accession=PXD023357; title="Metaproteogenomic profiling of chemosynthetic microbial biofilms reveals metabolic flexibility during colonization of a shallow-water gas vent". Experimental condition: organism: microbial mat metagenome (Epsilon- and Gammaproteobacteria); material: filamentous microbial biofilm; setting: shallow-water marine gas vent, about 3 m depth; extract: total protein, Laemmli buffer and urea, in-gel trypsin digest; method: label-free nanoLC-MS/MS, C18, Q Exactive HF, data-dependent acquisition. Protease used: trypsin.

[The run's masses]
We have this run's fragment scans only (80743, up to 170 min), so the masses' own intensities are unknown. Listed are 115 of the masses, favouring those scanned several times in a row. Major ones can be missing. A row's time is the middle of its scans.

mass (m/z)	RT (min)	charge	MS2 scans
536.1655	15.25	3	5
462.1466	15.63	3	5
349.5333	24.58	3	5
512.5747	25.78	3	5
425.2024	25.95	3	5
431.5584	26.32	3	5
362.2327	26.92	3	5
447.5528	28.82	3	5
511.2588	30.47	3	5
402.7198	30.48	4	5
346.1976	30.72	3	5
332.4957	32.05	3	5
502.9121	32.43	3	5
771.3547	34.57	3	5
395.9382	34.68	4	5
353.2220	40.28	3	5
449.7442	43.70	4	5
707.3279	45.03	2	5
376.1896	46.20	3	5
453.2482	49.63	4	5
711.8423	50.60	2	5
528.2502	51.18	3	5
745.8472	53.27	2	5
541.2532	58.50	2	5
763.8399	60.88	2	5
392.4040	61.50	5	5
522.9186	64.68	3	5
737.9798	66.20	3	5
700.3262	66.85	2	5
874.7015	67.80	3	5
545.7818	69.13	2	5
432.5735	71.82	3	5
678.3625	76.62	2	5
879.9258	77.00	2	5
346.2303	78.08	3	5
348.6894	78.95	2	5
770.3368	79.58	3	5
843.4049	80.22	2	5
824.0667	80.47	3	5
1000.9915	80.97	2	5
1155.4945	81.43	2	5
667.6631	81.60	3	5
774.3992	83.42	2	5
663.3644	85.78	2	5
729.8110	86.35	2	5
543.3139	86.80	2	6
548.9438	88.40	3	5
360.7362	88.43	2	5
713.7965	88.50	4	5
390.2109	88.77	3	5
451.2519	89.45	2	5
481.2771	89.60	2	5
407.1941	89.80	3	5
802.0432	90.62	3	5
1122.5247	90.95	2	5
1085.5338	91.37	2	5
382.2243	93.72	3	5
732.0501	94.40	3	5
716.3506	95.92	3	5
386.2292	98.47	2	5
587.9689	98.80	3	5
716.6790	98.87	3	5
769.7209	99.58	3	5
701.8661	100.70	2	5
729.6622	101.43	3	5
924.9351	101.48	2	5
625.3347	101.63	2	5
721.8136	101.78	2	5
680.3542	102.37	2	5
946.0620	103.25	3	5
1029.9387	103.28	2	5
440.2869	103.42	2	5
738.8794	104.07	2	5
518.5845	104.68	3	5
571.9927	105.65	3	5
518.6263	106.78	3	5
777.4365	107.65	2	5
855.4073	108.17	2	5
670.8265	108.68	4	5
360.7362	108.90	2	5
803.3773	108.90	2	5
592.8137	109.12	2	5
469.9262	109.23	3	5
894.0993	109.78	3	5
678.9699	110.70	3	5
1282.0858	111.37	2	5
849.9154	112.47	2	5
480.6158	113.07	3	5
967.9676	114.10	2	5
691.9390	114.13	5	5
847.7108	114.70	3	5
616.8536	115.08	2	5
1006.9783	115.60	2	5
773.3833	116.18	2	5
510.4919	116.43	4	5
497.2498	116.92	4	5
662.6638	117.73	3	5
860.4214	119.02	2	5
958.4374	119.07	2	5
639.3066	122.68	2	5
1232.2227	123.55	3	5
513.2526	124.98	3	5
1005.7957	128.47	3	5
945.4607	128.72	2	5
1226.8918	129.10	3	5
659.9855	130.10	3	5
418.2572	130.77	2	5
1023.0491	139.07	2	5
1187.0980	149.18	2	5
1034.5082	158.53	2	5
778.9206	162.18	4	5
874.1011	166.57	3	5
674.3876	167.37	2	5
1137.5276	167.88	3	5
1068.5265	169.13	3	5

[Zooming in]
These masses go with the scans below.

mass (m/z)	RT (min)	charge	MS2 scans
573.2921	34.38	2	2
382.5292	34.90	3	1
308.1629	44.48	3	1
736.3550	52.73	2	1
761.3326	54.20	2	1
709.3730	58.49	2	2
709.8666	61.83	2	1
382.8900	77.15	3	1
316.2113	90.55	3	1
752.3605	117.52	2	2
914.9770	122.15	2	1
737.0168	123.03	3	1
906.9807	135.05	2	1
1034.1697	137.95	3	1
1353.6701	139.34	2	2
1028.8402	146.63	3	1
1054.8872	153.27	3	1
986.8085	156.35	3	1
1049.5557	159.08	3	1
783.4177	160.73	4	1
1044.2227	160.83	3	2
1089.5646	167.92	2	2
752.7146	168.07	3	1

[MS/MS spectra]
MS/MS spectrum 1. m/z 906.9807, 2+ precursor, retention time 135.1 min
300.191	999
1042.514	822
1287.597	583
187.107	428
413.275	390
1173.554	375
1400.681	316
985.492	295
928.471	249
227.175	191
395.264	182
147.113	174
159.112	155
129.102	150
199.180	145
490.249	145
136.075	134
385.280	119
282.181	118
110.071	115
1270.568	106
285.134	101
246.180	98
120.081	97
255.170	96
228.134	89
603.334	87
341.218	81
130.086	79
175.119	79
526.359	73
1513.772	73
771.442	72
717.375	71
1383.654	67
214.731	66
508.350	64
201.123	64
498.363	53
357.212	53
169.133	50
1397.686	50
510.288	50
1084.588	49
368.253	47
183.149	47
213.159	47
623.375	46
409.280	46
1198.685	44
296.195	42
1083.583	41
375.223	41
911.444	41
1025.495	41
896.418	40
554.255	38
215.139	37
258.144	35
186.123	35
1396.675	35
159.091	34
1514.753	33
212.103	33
Annotated peaks: 147.113 y1 +K | 246.180 y2 +V | 375.223 y3 +E | 490.249 y4 +D | 603.334 y5 +L | 717.375 y6 +N | 928.471 y8 +PN | 985.492 y9 +G | 1042.514 y10 +G | 1173.554 y11 +M | 1287.597 y12 +N | 1400.681 y13 +L | 1513.772 y14 +L | 187.107 b2 +SV | 300.191 b3 +I | 413.275 b4 +L | 526.359 b5 +L | 771.442 b7 +NM | 129.102 y1-H2O | 130.086 y1-NH3 | 357.212 y3-H2O | 911.444 y8-NH3 | 1025.495 y10-NH3 | 1270.568 y12-NH3 | 1383.654 y13-NH3 | 282.181 b3-H2O | 395.264 b4-H2O | 508.350 b5-H2O | 623.375 b6-NH3 | 159.112 a2 | 385.280 a4 | 498.363 a5 | 199.180 internal-IL-CO | 212.103 internal-PN | 213.159 internal-VI | 227.175 internal-IL | 228.134 internal-LN | 341.218 internal-LLN | 554.255 internal-PNNLD
First choice: SVILLNMGGPNNLDEVK (0.99)

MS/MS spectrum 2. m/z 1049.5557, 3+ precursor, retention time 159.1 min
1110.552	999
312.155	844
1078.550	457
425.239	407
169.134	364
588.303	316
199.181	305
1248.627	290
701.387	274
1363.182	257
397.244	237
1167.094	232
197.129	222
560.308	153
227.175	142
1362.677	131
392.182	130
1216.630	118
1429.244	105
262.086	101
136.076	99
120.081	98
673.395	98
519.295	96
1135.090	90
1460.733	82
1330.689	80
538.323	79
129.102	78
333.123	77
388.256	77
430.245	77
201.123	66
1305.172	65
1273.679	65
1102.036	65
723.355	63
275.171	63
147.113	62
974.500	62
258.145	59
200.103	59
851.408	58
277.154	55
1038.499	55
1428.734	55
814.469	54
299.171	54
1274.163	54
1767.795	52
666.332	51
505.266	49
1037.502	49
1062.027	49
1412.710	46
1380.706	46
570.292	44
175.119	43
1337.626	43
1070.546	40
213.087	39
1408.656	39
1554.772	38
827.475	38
Annotated peaks: 147.113 y1 +K | 275.171 y2 +Q | 388.256 y3 +L | 519.295 y4 +M | 666.332 y5 +M(ox) | 1062.027 y18^2 | 1110.552 y19^2 +P | 1167.094 y20^2 +L | 1248.627 y21^2 +Y | 1305.172 y22^2 +I | 1362.677 y23^2 +D | 1460.733 y25^2 +PV | 227.175 b2 +II | 538.323 b5 +PVD | 814.469 b7 +IY | 129.102 y1-H2O | 258.145 y2-NH3 | 1078.550 y19-CH4SO^2 | 1102.036 y19-NH3^2 | 1135.090 y20-CH4SO^2 | 1216.630 y21-CH4SO^2 | 1330.689 y23-CH4SO^2 | 1428.734 y25-CH4SO^2 | 199.181 a2 | 312.155 internal-PVD | 392.182 internal-DIY | 425.239 internal-IPVD | 505.266 internal-DIYL | 588.303 internal-PVDIY | 701.387 internal-PVDIYL | 136.076 imm(Y) | 1363.182 y23^2 iso1 | 1429.244 y25-CH4SO^2 iso1
First choice: IIPVDIYLPGC(cam)APRPETLQYALM(ox)MLQK (0.85); or none of these (0.15)

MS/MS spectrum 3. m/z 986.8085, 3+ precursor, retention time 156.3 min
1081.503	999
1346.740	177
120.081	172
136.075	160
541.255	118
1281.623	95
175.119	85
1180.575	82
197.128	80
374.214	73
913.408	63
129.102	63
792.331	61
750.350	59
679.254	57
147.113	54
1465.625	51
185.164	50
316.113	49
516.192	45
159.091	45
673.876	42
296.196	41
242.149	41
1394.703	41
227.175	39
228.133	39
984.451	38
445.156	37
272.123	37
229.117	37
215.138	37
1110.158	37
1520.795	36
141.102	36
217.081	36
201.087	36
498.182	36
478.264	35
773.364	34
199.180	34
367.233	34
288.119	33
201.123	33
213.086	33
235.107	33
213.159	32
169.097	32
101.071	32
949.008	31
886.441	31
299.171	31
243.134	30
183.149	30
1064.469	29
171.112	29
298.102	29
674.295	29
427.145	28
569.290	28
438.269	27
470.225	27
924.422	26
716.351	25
Annotated peaks: 175.119 y1 +R | 374.214 y3 +AQ | 750.350 y6 +FND | 913.408 y7 +Y | 984.451 y8 +A | 1081.503 y9 +P | 541.255 y9^2 | 1180.575 y10 +V | 1281.623 y11 +T | 1394.703 y12 +I | 316.113 b3 +EDA | 445.156 b4 +E | 516.192 b5 +A | 679.254 b6 +Y | 792.331 b7 +L | 1465.625 b14 | 1064.469 y9-NH3 | 298.102 b3-H2O | 427.145 b4-H2O | 498.182 b5-H2O | 217.081 a2 | 288.119 a3 | 141.102 internal-PA-CO | 169.097 internal-PA | 171.112 internal-LG | 185.164 internal-VI-CO | 197.128 internal-VP | 201.087 internal-AE | 201.123 internal-TV | 213.159 internal-VI | 215.138 internal-IT | 235.107 internal-AY | 272.123 internal-AEA | 101.071 imm(Q) | 120.081 imm(F) | 136.075 imm(Y)
First choice: EDAEAYLGETVTDAVITVPAYFNDAQR (0.99)

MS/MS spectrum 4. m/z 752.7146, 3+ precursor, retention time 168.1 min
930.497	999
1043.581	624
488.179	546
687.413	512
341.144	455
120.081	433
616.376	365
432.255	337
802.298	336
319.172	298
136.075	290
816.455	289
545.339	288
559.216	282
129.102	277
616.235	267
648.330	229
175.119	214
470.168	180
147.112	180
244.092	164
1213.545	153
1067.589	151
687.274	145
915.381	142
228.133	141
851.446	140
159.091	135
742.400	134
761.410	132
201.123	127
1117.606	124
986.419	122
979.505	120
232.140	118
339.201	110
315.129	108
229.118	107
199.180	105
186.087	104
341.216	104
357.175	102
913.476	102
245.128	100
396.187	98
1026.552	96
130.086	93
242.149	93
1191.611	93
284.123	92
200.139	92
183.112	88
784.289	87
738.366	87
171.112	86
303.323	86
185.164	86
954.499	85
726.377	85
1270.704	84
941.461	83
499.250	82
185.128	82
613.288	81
Annotated peaks: 175.119 y1 +R | 232.140 y2 +G | 319.172 y3 +S | 432.255 y4 +L | 545.339 y5 +L | 616.376 y6 +A | 687.413 y7 +A | 816.455 y8 +E | 930.497 y9 +N | 1043.581 y10 +I | 1270.704 y12 +NI | 284.123 b3 +(pyro)-QTA | 341.144 b4 +G | 488.179 b5 +M(ox) | 559.216 b6 +A | 616.235 b7 +G | 687.274 b8 +A | 802.298 b9 +D | 915.381 b10 +L | 986.419 b11 +A | 1213.545 b13 +NI | 913.476 y9-NH3 | 1026.552 y10-NH3 | 470.168 b5-H2O | 784.289 b9-H2O | 183.112 internal-LS-H2O | 185.128 internal-LA | 186.087 internal-AN | 200.139 internal-NI-CO | 201.123 internal-LS | 228.133 internal-NI | 229.118 internal-DL | 244.092 internal-NE | 315.129 internal-NEA | 341.216 internal-NII | 357.175 internal-INE
First choice: (pyro)-QTAGM(ox)AGADLANIINEAALLSGR (0.99)

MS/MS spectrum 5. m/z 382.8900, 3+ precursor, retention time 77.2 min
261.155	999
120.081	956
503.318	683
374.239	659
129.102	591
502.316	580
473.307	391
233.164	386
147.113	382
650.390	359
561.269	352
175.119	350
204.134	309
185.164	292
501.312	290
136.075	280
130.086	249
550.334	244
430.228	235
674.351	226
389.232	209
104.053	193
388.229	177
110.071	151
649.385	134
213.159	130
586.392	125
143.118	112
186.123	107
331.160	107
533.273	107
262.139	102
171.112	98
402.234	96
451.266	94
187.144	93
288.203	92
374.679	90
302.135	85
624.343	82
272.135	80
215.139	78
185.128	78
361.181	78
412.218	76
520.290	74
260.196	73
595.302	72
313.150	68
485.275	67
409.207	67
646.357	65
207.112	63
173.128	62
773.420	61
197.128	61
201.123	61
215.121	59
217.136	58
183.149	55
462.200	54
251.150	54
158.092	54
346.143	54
Annotated peaks: 147.113 y1 +K | 204.134 y2 +G | 261.155 y3 +G | 374.239 y4 +I | 473.307 y5 +V | 586.392 y6 +I | 561.269 b5 | 674.351 b6 +I | 773.420 b7 +V | 129.102 y1-H2O | 130.086 y1-NH3 | 186.123 y2-H2O | 272.135 b5-H2O^2 | 533.273 a5 | 646.357 a6 | 104.053 imm(M)
First choice: KADVM(ox)IVIGGK (0.99)

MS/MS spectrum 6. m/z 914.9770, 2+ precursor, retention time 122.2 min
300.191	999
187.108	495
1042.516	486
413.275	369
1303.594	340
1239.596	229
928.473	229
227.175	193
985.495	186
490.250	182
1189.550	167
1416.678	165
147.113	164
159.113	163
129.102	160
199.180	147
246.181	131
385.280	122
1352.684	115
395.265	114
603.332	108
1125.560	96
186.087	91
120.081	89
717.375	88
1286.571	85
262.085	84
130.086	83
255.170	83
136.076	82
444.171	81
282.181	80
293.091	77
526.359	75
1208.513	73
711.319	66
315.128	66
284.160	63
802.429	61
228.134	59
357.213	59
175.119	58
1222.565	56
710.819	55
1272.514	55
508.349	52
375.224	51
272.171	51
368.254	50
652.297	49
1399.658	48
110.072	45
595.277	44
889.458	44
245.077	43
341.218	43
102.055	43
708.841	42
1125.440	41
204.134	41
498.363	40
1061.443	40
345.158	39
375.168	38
Compared with scan 1, the neutral mass is about 15.99 Da heavier. Shared peaks include scan 1's y2, y3, y4, y5, y6, y8, y9 and y10. Shifted by that mass: scan 1's y11 to 1189.550, y12 to 1303.594, y13 to 1416.678.
Annotated peaks: 147.113 y1 +K | 246.181 y2 +V | 375.224 y3 +E | 490.250 y4 +D | 603.332 y5 +L | 717.375 y6 +N | 928.473 y8 +PN | 985.495 y9 +G | 1042.516 y10 +G | 1189.550 y11 +M(ox) | 595.277 y11^2 | 1303.594 y12 +N | 652.297 y12^2 | 1416.678 y13 +L | 708.841 y13^2 | 187.108 b2 +SV | 300.191 b3 +I | 413.275 b4 +L | 526.359 b5 +L | 129.102 y1-H2O | 130.086 y1-NH3 | 357.213 y3-H2O | 1239.596 y12-CH4SO | 1286.571 y12-NH3 | 1352.684 y13-CH4SO | 1399.658 y13-NH3 | 282.181 b3-H2O | 395.265 b4-H2O | 508.349 b5-H2O | 159.113 a2 | 385.280 a4 | 498.363 a5 | 199.180 internal-IL-CO | 227.175 internal-IL | 228.134 internal-LN | 245.077 internal-DE | 262.085 internal-NM(ox) | 341.218 internal-LLN | 375.168 internal-LNM(ox) | 102.055 imm(E)
First choice: SVILLNM(ox)GGPNNLDEVK (0.99)

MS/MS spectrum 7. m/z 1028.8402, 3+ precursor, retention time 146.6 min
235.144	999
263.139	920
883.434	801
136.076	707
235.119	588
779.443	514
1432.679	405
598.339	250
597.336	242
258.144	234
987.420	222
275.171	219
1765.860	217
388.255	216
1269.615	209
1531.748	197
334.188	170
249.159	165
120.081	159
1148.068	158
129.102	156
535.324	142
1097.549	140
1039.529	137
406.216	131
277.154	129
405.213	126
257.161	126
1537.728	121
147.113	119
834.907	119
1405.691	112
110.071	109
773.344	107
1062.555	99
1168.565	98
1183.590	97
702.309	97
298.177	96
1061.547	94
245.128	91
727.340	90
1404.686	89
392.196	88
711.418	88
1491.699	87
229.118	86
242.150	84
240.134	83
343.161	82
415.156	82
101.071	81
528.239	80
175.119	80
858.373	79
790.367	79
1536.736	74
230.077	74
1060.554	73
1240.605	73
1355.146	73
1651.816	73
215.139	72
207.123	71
Annotated peaks: 147.113 y1 +K | 1269.615 y10 | 1432.679 y11 +Y | 1531.748 y12 +V | 834.907 y13^2 +H | 1765.860 y14 +P | 883.434 y14^2 | 1097.549 y18^2 | 1148.068 y19^2 +T | 1183.590 y20^2 +A | 1240.605 y21^2 +N | 1355.146 y23^2 +DN | 263.139 b2 +VY | 790.367 b7 | 129.102 y1-H2O | 245.128 b2-H2O | 702.309 b6-NH3 | 773.344 b7-NH3 | 1536.736 b14-NH3 | 235.144 a2 | 207.123 internal-PH-CO | 215.139 internal-TI | 229.118 internal-LD | 230.077 internal-DN | 235.119 internal-PH | 249.159 internal-YL-CO | 277.154 internal-YL | 334.188 internal-PHV | 343.161 internal-LDN | 392.196 internal-PFF | 415.156 internal-DNNA | 110.071 imm(H) | 120.081 imm(F) | 136.076 imm(Y) | 1537.728 b14-NH3 iso1
First choice: VYLDNNATTIVDPHVYDEMEPFFVKK (0.90)

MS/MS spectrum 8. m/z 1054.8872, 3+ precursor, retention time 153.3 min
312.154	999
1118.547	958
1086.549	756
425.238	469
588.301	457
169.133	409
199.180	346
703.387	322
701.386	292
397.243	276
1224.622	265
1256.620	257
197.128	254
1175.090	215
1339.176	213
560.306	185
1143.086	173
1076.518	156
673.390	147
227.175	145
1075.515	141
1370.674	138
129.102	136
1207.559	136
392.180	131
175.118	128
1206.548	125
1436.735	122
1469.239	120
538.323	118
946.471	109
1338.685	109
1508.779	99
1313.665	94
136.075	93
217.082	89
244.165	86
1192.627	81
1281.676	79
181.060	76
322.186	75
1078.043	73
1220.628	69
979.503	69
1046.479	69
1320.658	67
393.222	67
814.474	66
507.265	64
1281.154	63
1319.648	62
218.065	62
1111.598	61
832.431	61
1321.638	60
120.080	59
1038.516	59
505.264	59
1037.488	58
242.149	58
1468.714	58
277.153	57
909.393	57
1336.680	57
Compared with scan 2, this peptide measures about 15.99 Da heavier. The peaks in common include that scan's b2, b5 and b7. Moved by the same mass, divided by the ion's charge: scan 2's y19^2 to 1118.547, y20^2 to 1175.090, y21^2 to 1256.620, y23^2 to 1370.674.
Annotated peaks: 1118.547 y19^2 | 1175.090 y20^2 +L | 1256.620 y21^2 +Y | 1370.674 y23^2 +DI | 227.175 b2 +II | 538.323 b5 +PVD | 814.474 b7 +IY | 1508.779 b26^2 | 129.102 y1-H2O | 1436.735 y12-CH4SO | 1086.549 y19-CH4SO^2 | 1143.086 y20-CH4SO^2 | 1224.622 y21-CH4SO^2 | 1338.685 y23-CH4SO^2 | 199.180 a2 | 312.154 internal-PVD | 392.180 internal-DIY | 425.238 internal-IPVD | 505.264 internal-DIYL | 588.301 internal-PVDIY | 701.386 internal-PVDIYL | 136.075 imm(Y) | 1339.176 y23-CH4SO^2 iso1
First choice: IIPVDIYLPGC(cam)APRPETLQYALM(ox)M(ox)LQK (0.90)

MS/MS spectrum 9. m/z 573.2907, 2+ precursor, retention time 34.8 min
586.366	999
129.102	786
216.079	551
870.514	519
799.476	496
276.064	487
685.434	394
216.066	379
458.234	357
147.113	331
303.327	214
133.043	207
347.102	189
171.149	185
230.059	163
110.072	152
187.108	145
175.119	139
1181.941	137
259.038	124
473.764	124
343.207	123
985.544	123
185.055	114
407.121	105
Annotated peaks: 147.113 y1 +K | 586.366 y5 | 685.434 y6 +V | 799.476 y7 +N | 870.514 y8 +A | 985.544 y9 +D | 276.064 b2 +C(cam)D | 347.102 b3 +A | 129.102 y1-H2O | 133.043 a1 | 187.108 internal-VS | 343.207 internal-SVR
First choice: C(cam)DANVSVRPK (0.99)

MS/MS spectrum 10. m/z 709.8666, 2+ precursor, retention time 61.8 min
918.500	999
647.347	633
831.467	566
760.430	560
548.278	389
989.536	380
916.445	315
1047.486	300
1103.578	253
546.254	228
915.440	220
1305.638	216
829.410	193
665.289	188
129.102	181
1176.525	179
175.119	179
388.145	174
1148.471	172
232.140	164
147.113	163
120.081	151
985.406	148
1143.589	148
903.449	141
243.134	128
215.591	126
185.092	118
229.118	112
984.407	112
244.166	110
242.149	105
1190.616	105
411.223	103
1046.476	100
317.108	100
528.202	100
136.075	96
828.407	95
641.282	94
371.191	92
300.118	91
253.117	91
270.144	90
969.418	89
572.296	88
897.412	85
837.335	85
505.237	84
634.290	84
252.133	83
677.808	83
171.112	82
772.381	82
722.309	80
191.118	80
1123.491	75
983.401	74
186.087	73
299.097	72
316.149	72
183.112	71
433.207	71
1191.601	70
Annotated peaks: 175.119 y1 +R | 548.278 y5 | 647.347 y6 +V | 760.430 y7 +I | 831.467 y8 +A | 918.500 y9 +S | 989.536 y10 +A | 1103.578 y11 +N | 1190.616 y12 +S | 1305.638 y13 +N(deam) | 229.118 b2 +IN(deam) | 316.149 b3 +S | 772.381 b8 | 641.282 b7-H2O | 186.087 internal-NA | 299.097 internal-N(deam)SN-H2O | 317.108 internal-N(deam)SN | 388.145 internal-N(deam)SNA
First choice: IN(deam)SNASAIVTNSAR (0.99)

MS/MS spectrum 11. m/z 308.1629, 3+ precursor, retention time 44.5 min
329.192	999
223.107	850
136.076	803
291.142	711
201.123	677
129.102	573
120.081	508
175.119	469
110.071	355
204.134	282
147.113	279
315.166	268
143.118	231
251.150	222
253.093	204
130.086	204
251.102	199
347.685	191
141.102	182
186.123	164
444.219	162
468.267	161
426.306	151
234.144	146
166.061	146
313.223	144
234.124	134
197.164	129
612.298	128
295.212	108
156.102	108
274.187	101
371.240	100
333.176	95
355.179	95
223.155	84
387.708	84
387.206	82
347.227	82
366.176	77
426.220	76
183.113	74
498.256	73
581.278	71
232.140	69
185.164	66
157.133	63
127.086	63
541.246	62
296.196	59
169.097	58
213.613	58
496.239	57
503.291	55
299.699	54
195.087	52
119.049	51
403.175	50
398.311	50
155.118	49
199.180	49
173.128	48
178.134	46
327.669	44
Annotated peaks: 175.119 y1 +R | 232.140 y2 +G | 329.192 y3 +P | 444.219 y4 +D | 581.278 y5 +H | 291.142 y5^2 | 347.685 y6^2 +I | 201.123 a2 | 366.176 internal-IHD | 110.071 imm(H)
First choice: DIIHDPGR (0.95)

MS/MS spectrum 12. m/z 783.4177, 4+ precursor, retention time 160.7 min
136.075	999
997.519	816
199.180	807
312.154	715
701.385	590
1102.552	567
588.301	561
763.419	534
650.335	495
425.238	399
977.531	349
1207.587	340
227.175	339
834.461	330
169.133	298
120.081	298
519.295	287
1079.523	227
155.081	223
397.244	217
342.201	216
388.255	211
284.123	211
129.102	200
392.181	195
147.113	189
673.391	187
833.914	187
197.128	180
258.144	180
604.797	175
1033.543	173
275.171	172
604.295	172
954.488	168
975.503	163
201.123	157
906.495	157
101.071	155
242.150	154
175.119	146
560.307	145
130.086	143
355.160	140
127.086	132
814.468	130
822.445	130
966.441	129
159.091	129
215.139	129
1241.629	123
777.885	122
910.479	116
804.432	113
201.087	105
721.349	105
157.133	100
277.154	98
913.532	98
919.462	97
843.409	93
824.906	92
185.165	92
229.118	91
Compared with scan 2, this peptide measures about 16.00 Da lighter. The peaks in common include that scan's b2, b7, y1, y2, y3 and y4. Moved by the same mass, divided by the ion's charge: that scan's y5 to 650.335, y19^2 to 1102.552.
Annotated peaks: 147.113 y1 +K | 275.171 y2 +Q | 388.255 y3 +L | 519.295 y4 +M | 650.335 y5 +M | 763.419 y6 +L | 834.461 y7 +A | 997.519 y8 +Y | 1102.552 y19^2 | 227.175 b2 +II | 814.468 b7 | 129.102 y1-H2O | 130.086 y1-NH3 | 258.144 y2-NH3 | 199.180 a2 | 312.154 internal-PVD | 392.181 internal-DIY | 425.238 internal-IPVD | 588.301 internal-PVDIY | 701.385 internal-PVDIYL | 101.071 imm(Q) | 136.075 imm(Y)
First choice: IIPVDIYLPGC(cam)APRPETLQYALMMLQK (0.90)

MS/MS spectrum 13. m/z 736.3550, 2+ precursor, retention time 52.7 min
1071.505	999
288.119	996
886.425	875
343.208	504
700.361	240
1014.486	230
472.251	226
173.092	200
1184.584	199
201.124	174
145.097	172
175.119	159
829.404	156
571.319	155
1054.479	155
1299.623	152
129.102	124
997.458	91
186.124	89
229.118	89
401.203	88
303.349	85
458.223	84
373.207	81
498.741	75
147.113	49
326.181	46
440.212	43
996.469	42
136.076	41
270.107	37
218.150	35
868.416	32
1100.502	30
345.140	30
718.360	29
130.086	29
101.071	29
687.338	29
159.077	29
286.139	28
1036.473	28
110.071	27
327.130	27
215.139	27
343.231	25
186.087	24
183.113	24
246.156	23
Annotated peaks: 175.119 y1 +R | 246.156 y2 +A | 343.208 y3 +P | 472.251 y4 +E | 571.319 y5 +V | 700.361 y6 +E | 829.404 y7 +E | 886.425 y8 +G | 1014.486 y9 +Q | 1071.505 y10 +G | 1184.584 y11 +I | 1299.623 y12 +D | 173.092 b2 +TA | 288.119 b3 +D | 401.203 b4 +I | 458.223 b5 +G | 326.181 y3-NH3 | 868.416 y8-H2O | 996.469 y9-H2O | 997.458 y9-NH3 | 498.741 y9-H2O^2 | 1054.479 y10-NH3 | 270.107 b3-H2O | 440.212 b5-H2O | 145.097 a2 | 373.207 a4 | 186.087 internal-GQ | 201.124 internal-DI-CO | 229.118 internal-DI | 286.139 internal-DIG | 101.071 imm(Q)
First choice: TADIGQGEEVEPAR (0.50); or TADLGQGEEVEPAR (0.50)
Mass alone cannot separate the I and L versions.

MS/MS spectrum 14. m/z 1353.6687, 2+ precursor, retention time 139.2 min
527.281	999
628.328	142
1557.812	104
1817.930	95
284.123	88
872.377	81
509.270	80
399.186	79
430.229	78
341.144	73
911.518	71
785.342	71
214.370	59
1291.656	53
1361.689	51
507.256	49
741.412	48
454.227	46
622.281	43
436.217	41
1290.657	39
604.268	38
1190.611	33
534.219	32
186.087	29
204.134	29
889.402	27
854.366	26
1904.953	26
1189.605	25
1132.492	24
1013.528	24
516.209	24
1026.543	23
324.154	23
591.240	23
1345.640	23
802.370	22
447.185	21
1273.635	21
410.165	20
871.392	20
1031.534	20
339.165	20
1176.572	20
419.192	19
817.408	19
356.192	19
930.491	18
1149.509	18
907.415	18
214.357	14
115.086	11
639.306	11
Annotated peaks: 204.134 y2 +GK | 430.229 y4 +PE | 527.281 y5 +P | 628.328 y6 +T | 741.412 y7 +L | 911.518 y9 +GI | 1026.543 y10 +D | 1189.605 y11 +Y | 1290.657 y12 +T | 1361.689 y13 +A | 1557.812 y15 +PV | 1817.930 y17 +PY | 1904.953 y18 +S | 186.087 b2 +AN | 356.192 b4 +LG | 639.306 b7 +PAD | 802.370 b8 +Y | 889.402 b9 +S | 1149.509 b11 +PY | 1345.640 b13 +PV | 509.270 y5-H2O | 1273.635 y12-NH3 | 339.165 b4-NH3 | 436.217 b5-NH3 | 507.256 b6-NH3 | 622.281 b7-NH3 | 785.342 b8-NH3 | 871.392 b9-H2O | 872.377 b9-NH3 | 1132.492 b11-NH3 | 284.123 internal-PAD | 324.154 internal-PPE | 341.144 internal-GPAD | 447.185 internal-PADY | 534.219 internal-PADYS | 1190.611 y11 iso1 | 1291.656 y12 iso1
First choice: ANLGPADYSPYPVATYDGILTPPEGK (0.98)

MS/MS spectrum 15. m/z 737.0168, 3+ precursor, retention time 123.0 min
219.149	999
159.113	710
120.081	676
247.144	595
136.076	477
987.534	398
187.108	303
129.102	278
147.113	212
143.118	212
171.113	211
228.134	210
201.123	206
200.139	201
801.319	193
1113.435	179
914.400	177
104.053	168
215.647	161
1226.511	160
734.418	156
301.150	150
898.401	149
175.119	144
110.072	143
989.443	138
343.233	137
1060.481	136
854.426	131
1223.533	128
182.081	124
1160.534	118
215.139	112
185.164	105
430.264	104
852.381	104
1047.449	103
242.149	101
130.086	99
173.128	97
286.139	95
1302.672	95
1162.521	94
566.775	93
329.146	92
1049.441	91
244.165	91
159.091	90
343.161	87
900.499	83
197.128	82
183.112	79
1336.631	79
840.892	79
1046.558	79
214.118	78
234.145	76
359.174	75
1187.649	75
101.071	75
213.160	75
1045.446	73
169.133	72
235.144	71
Annotated peaks: 147.113 y1 +K | 234.145 y2 +S | 852.381 y7 | 989.443 y8 +H | 1060.481 y9 +A | 1223.533 y10 +Y | 1336.631 y11 +L | 840.892 y14^2 +VNM | 898.401 y15^2 +D | 187.108 b2 +SV | 301.150 b3 +N | 129.102 y1-H2O | 130.086 y1-NH3 | 159.113 a2 | 329.146 internal-DVN | 343.161 internal-NLD | 359.174 internal-NML | 104.053 imm(M) | 110.072 imm(H) | 120.081 imm(F) | 136.076 imm(Y)
First choice: SVNLDVNMLYAHNENFNSK (0.99)

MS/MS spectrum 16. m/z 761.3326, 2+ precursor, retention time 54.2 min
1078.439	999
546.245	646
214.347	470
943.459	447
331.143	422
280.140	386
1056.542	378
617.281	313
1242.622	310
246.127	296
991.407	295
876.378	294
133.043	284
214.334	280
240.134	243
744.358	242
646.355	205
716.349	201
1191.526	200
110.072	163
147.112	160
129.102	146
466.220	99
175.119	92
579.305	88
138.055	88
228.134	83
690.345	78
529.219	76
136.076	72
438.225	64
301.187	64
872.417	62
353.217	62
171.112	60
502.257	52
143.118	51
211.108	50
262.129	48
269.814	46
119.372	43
Annotated peaks: 175.119 y1 +R | 546.245 y4 +PC(cam)N | 617.281 y5 +A | 716.349 y6 +V | 876.378 y7 +C(cam) | 991.407 y8 +N(deam) | 1078.439 y9 +S | 1191.526 y10 +I | 171.112 b2 +VA | 331.143 b3 +C(cam) | 529.219 y4-NH3 | 143.118 a2 | 133.043 imm(C(cam))
First choice: VAC(cam)ISN(deam)C(cam)VAPC(cam)NR (0.99)

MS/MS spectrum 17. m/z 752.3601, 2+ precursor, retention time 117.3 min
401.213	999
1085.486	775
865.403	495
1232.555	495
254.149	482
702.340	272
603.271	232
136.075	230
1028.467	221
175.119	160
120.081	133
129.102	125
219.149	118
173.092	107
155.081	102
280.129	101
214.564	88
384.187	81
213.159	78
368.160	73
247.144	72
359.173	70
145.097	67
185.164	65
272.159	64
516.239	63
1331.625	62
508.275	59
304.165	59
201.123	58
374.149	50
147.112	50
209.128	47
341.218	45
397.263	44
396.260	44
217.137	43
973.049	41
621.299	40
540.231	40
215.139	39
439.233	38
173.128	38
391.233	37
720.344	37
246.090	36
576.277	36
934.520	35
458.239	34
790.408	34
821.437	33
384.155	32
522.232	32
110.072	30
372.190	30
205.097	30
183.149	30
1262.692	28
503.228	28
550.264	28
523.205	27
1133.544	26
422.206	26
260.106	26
Annotated peaks: 175.119 y1 +R | 401.213 y3 +PE | 516.239 y4 +D | 603.271 y5 +S | 702.340 y6 +V | 865.403 y7 +Y | 1028.467 y8 +Y | 1085.486 y9 +G | 1232.555 y10 +F | 1331.625 y11 +V | 173.092 b2 +AT | 272.159 b3 +V | 384.187 y3-NH3 | 155.081 b2-H2O | 254.149 b3-H2O | 458.239 b5-H2O | 621.299 b6-H2O | 145.097 a2 | 173.128 internal-TV-CO | 201.123 internal-TV | 205.097 internal-FG | 219.149 internal-VF-CO | 247.144 internal-VF | 304.165 internal-VFG | 368.160 internal-FGY | 384.155 internal-GYY | 120.081 imm(F) | 136.075 imm(Y)
First choice: ATVFGYYVSDPER (0.99)

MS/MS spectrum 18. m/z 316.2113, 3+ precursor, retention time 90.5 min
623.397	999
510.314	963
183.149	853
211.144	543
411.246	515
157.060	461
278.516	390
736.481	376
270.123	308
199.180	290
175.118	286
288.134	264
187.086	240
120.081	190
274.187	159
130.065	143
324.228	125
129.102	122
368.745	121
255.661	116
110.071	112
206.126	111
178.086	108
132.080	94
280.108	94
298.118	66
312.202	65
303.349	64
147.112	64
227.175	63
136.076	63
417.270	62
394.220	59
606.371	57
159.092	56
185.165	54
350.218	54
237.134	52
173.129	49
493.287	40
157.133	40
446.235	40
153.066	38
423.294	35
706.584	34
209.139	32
Annotated peaks: 175.118 y1 +R | 274.187 y2 +V | 411.246 y3 +H | 206.126 y3^2 | 510.314 y4 +V | 255.661 y4^2 | 623.397 y5 +I | 312.202 y5^2 | 736.481 y6 +L | 368.745 y6^2 | 417.270 y7^2 +P | 278.516 y7^3 | 211.144 b2 +LP | 324.228 b3 +L | 394.220 y3-NH3 | 493.287 y4-NH3 | 606.371 y5-NH3 | 183.149 a2 | 199.180 internal-LI-CO | 209.139 internal-VH-CO | 227.175 internal-LI | 237.134 internal-VH | 350.218 internal-IVH | 423.294 internal-PLIV | 110.071 imm(H)
First choice: LPLIVHVR (0.99)

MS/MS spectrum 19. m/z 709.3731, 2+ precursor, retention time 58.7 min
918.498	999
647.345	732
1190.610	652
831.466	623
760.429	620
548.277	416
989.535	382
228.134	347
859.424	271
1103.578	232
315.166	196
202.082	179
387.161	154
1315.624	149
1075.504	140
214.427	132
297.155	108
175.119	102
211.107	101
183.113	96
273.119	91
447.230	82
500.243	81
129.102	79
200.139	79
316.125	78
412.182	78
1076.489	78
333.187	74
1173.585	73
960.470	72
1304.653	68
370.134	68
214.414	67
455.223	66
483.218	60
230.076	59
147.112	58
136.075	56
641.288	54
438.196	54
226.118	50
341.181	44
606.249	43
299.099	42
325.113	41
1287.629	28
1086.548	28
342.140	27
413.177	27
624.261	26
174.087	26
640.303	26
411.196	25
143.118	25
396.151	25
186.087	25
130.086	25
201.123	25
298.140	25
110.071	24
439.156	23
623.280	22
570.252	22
Against scan 10, this peptide measures about 0.99 Da lighter. The peaks in common include that scan's y5, y6, y7, y8, y9, y10, y11 and y12. Shifted by that mass: that scan's b2 to 228.134, b3 to 315.166, y13 to 1304.653.
Annotated peaks: 175.119 y1 +R | 333.187 y3 +SA | 447.230 y4 +N | 548.277 y5 +T | 647.345 y6 +V | 760.429 y7 +I | 831.466 y8 +A | 918.498 y9 +S | 989.535 y10 +A | 1103.578 y11 +N | 1190.610 y12 +S | 1304.653 y13 +N | 228.134 b2 +IN | 315.166 b3 +S | 500.243 b5 +NA | 1086.548 y11-NH3 | 1173.585 y12-NH3 | 1287.629 y13-NH3 | 211.107 b2-NH3 | 297.155 b3-H2O | 298.140 b3-NH3 | 411.196 b4-H2O | 412.182 b4-NH3 | 483.218 b5-NH3 | 570.252 b6-NH3 | 640.303 b7-H2O | 641.288 b7-NH3 | 200.139 a2 | 174.087 internal-NS-CO | 183.113 internal-VT-H2O | 186.087 internal-NA | 201.123 internal-VT | 202.082 internal-NS | 273.119 internal-SNA | 316.125 internal-NSN | 387.161 internal-NSNA
First choice: INSNASAIVTNSAR (0.99)

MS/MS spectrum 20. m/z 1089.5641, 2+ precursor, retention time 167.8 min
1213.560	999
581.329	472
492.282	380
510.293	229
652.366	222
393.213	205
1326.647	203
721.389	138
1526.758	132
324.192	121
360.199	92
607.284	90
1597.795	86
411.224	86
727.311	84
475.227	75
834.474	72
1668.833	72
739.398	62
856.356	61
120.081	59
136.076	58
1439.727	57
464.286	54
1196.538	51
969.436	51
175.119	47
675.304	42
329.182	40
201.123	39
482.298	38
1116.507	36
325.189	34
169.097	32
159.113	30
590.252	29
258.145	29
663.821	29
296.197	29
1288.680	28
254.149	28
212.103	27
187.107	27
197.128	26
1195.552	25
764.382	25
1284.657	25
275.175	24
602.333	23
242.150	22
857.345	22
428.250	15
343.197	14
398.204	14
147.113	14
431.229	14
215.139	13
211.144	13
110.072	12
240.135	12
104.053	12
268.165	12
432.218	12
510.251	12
Annotated peaks: 175.119 y1 +R | 360.199 y3 +AN | 475.227 y4 +D | 590.252 y5 +D | 727.311 y6 +H | 856.356 y7 +E | 969.436 y8 +L | 1116.507 y9 +F | 1213.560 y10 +P | 607.284 y10^2 | 1326.647 y11 +I | 663.821 y11^2 | 1439.727 y12 +L | 1526.758 y13 +S | 1597.795 y14 +A | 1668.833 y15 +A | 324.192 b3 +(pyro)-QIV | 411.224 b4 +S | 510.293 b5 +V | 581.329 b6 +A | 652.366 b7 +A | 739.398 b8 +S | 1195.552 y10-H2O | 1196.538 y10-NH3 | 393.213 b4-H2O | 492.282 b5-H2O | 721.389 b8-H2O | 834.474 b9-H2O | 197.128 a2 | 296.197 a3 | 482.298 a5 | 159.113 internal-VS-CO | 169.097 internal-VS-H2O | 187.107 internal-VS | 201.123 internal-SL | 211.144 internal-IP | 240.135 internal-SVA-H2O | 242.150 internal-VAA | 258.145 internal-SVA | 329.182 internal-SVAA | 343.197 internal-AASL | 110.072 imm(H) | 120.081 imm(F)
First choice: (pyro)-QIVSVAASLIPFLEHDDANR (0.99)

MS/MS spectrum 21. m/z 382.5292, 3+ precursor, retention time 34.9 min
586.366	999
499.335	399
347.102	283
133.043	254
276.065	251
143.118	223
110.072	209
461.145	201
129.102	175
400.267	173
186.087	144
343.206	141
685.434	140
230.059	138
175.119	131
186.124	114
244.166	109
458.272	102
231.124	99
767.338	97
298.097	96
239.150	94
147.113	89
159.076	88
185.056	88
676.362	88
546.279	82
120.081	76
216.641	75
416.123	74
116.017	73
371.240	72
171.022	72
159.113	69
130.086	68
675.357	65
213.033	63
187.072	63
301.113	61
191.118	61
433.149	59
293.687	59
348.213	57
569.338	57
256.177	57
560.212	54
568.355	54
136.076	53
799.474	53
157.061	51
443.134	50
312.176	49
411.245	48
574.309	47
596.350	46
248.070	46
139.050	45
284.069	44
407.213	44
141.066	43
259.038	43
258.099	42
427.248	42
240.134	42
Same neutral mass as scan 9, in a different charge state and at about the same time. The peaks in common include that scan's b2, b3, y1, y5, y6 and y7.
Annotated peaks: 147.113 y1 +K | 244.166 y2 +P | 400.267 y3 +R | 499.335 y4 +V | 586.366 y5 +S | 293.687 y5^2 | 685.434 y6 +V | 799.474 y7 +N | 276.065 b2 +C(cam)D | 347.102 b3 +A | 461.145 b4 +N | 560.212 b5 +V | 129.102 y1-H2O | 130.086 y1-NH3 | 568.355 y5-H2O | 569.338 y5-NH3 | 427.248 y8-NH3^2 | 443.134 b4-H2O | 133.043 a1 | 248.070 a2 | 433.149 a4 | 159.076 internal-DA-CO | 186.087 internal-AN | 187.072 internal-DA | 256.177 internal-VR | 301.113 internal-DAN | 343.206 internal-SVR
First choice: C(cam)DANVSVRPK (0.99)

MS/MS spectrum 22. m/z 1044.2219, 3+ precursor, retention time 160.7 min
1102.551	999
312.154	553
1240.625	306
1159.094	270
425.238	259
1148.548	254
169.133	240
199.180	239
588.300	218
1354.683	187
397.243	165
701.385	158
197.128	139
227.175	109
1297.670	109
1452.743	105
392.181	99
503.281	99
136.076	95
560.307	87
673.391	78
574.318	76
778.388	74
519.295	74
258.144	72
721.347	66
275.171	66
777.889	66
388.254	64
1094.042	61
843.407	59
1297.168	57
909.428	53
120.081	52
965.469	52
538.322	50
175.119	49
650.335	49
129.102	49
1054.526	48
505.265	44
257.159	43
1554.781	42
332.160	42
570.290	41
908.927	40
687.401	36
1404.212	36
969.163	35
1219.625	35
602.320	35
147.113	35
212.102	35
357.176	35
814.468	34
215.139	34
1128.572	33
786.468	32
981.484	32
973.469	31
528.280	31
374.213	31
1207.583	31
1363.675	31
The same neutral mass as scan 12, at another charge and at about the same time. Shared peaks include scan 12's b2, b7, y1, y2, y3, y4, y5 and y19^2.
Annotated peaks: 147.113 y1 +K | 275.171 y2 +Q | 388.254 y3 +L | 519.295 y4 +M | 650.335 y5 +M | 1102.551 y19^2 | 1159.094 y20^2 +L | 1240.625 y21^2 +Y | 1297.168 y22^2 +I | 1354.683 y23^2 +D | 1404.212 y24^2 +V | 1452.743 y25^2 +P | 227.175 b2 +II | 538.322 b5 +PVD | 814.468 b7 +IY | 129.102 y1-H2O | 257.159 y2-H2O | 258.144 y2-NH3 | 1094.042 y19-NH3^2 | 1297.670 b23-H2O^2 | 199.180 a2 | 786.468 a7 | 169.133 internal-PV-CO | 197.128 internal-PV | 215.139 internal-TL | 312.154 internal-PVD | 392.181 internal-DIY | 425.238 internal-IPVD | 505.265 internal-DIYL | 588.300 internal-PVDIY | 701.385 internal-PVDIYL | 136.076 imm(Y)
First choice: IIPVDIYLPGC(cam)APRPETLQYALMMLQK (0.90)

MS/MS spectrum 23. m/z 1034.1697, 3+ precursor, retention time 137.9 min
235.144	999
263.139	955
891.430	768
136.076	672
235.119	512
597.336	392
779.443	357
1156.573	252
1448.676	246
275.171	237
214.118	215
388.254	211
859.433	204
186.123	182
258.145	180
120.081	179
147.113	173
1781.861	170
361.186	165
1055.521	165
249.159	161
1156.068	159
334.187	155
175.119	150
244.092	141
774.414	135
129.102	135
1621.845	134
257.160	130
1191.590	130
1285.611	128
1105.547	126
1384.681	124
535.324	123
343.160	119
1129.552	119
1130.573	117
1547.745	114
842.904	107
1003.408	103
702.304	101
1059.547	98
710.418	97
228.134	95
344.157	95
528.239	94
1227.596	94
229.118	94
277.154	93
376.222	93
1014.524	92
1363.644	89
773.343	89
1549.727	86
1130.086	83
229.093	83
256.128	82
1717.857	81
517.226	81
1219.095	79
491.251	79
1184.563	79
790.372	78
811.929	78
Compared with scan 7, the neutral mass is about 15.99 Da heavier. The peaks in common include scan 7's b2, b7 and y1. Shifted by that mass, divided by the ion's charge: that scan's y10 to 1285.611, y11 to 1448.676, y12 to 1547.745, y13^2 to 842.904, y14 to 1781.861.
Annotated peaks: 147.113 y1 +K | 1285.611 y10 | 1448.676 y11 +Y | 1547.745 y12 +V | 842.904 y13^2 +H | 1781.861 y14 +P | 1156.068 y19^2 | 1191.590 y20^2 +A | 263.139 b2 +VY | 376.222 b3 +L | 491.251 b4 +D | 790.372 b7 +NNA | 1105.547 b10 +TTI | 129.102 y1-H2O | 1384.681 y11-CH4SO | 1717.857 y14-CH4SO | 702.304 b6-NH3 | 773.343 b7-NH3 | 235.144 a2 | 229.093 internal-NN | 229.118 internal-LD | 235.119 internal-PH | 249.159 internal-YL-CO | 277.154 internal-YL | 334.187 internal-PHV | 343.160 internal-LDN | 120.081 imm(F) | 136.076 imm(Y) | 1156.573 y19^2 iso1
First choice: VYLDNNATTIVDPHVYDEM(ox)EPFFVKK (0.98)

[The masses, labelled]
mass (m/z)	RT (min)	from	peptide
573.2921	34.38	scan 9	C(cam)DANVSVRPK
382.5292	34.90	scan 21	C(cam)DANVSVRPK
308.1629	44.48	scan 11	DIIHDPGR
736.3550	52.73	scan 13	TADIGQGEEVEPAR (I or L uncertain)
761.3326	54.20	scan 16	VAC(cam)ISN(deam)C(cam)VAPC(cam)NR
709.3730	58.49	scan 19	INSNASAIVTNSAR
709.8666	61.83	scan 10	IN(deam)SNASAIVTNSAR
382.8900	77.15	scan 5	KADVM(ox)IVIGGK
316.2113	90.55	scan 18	LPLIVHVR
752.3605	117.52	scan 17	ATVFGYYVSDPER
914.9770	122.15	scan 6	SVILLNM(ox)GGPNNLDEVK
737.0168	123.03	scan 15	SVNLDVNMLYAHNENFNSK
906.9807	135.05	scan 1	SVILLNMGGPNNLDEVK
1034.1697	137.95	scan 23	VYLDNNATTIVDPHVYDEM(ox)EPFFVKK
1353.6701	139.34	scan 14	ANLGPADYSPYPVATYDGILTPPEGK
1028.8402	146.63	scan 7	VYLDNNATTIVDPHVYDEMEPFFVKK
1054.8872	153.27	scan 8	IIPVDIYLPGC(cam)APRPETLQYALM(ox)M(ox)LQK
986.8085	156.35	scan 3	EDAEAYLGETVTDAVITVPAYFNDAQR
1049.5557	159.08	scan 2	IIPVDIYLPGC(cam)APRPETLQYALM(ox)MLQK
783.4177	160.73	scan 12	IIPVDIYLPGC(cam)APRPETLQYALMMLQK
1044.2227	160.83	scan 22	IIPVDIYLPGC(cam)APRPETLQYALMMLQK
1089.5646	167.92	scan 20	(pyro)-QIVSVAASLIPFLEHDDANR
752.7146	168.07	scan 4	(pyro)-QTAGM(ox)AGADLANIINEAALLSGR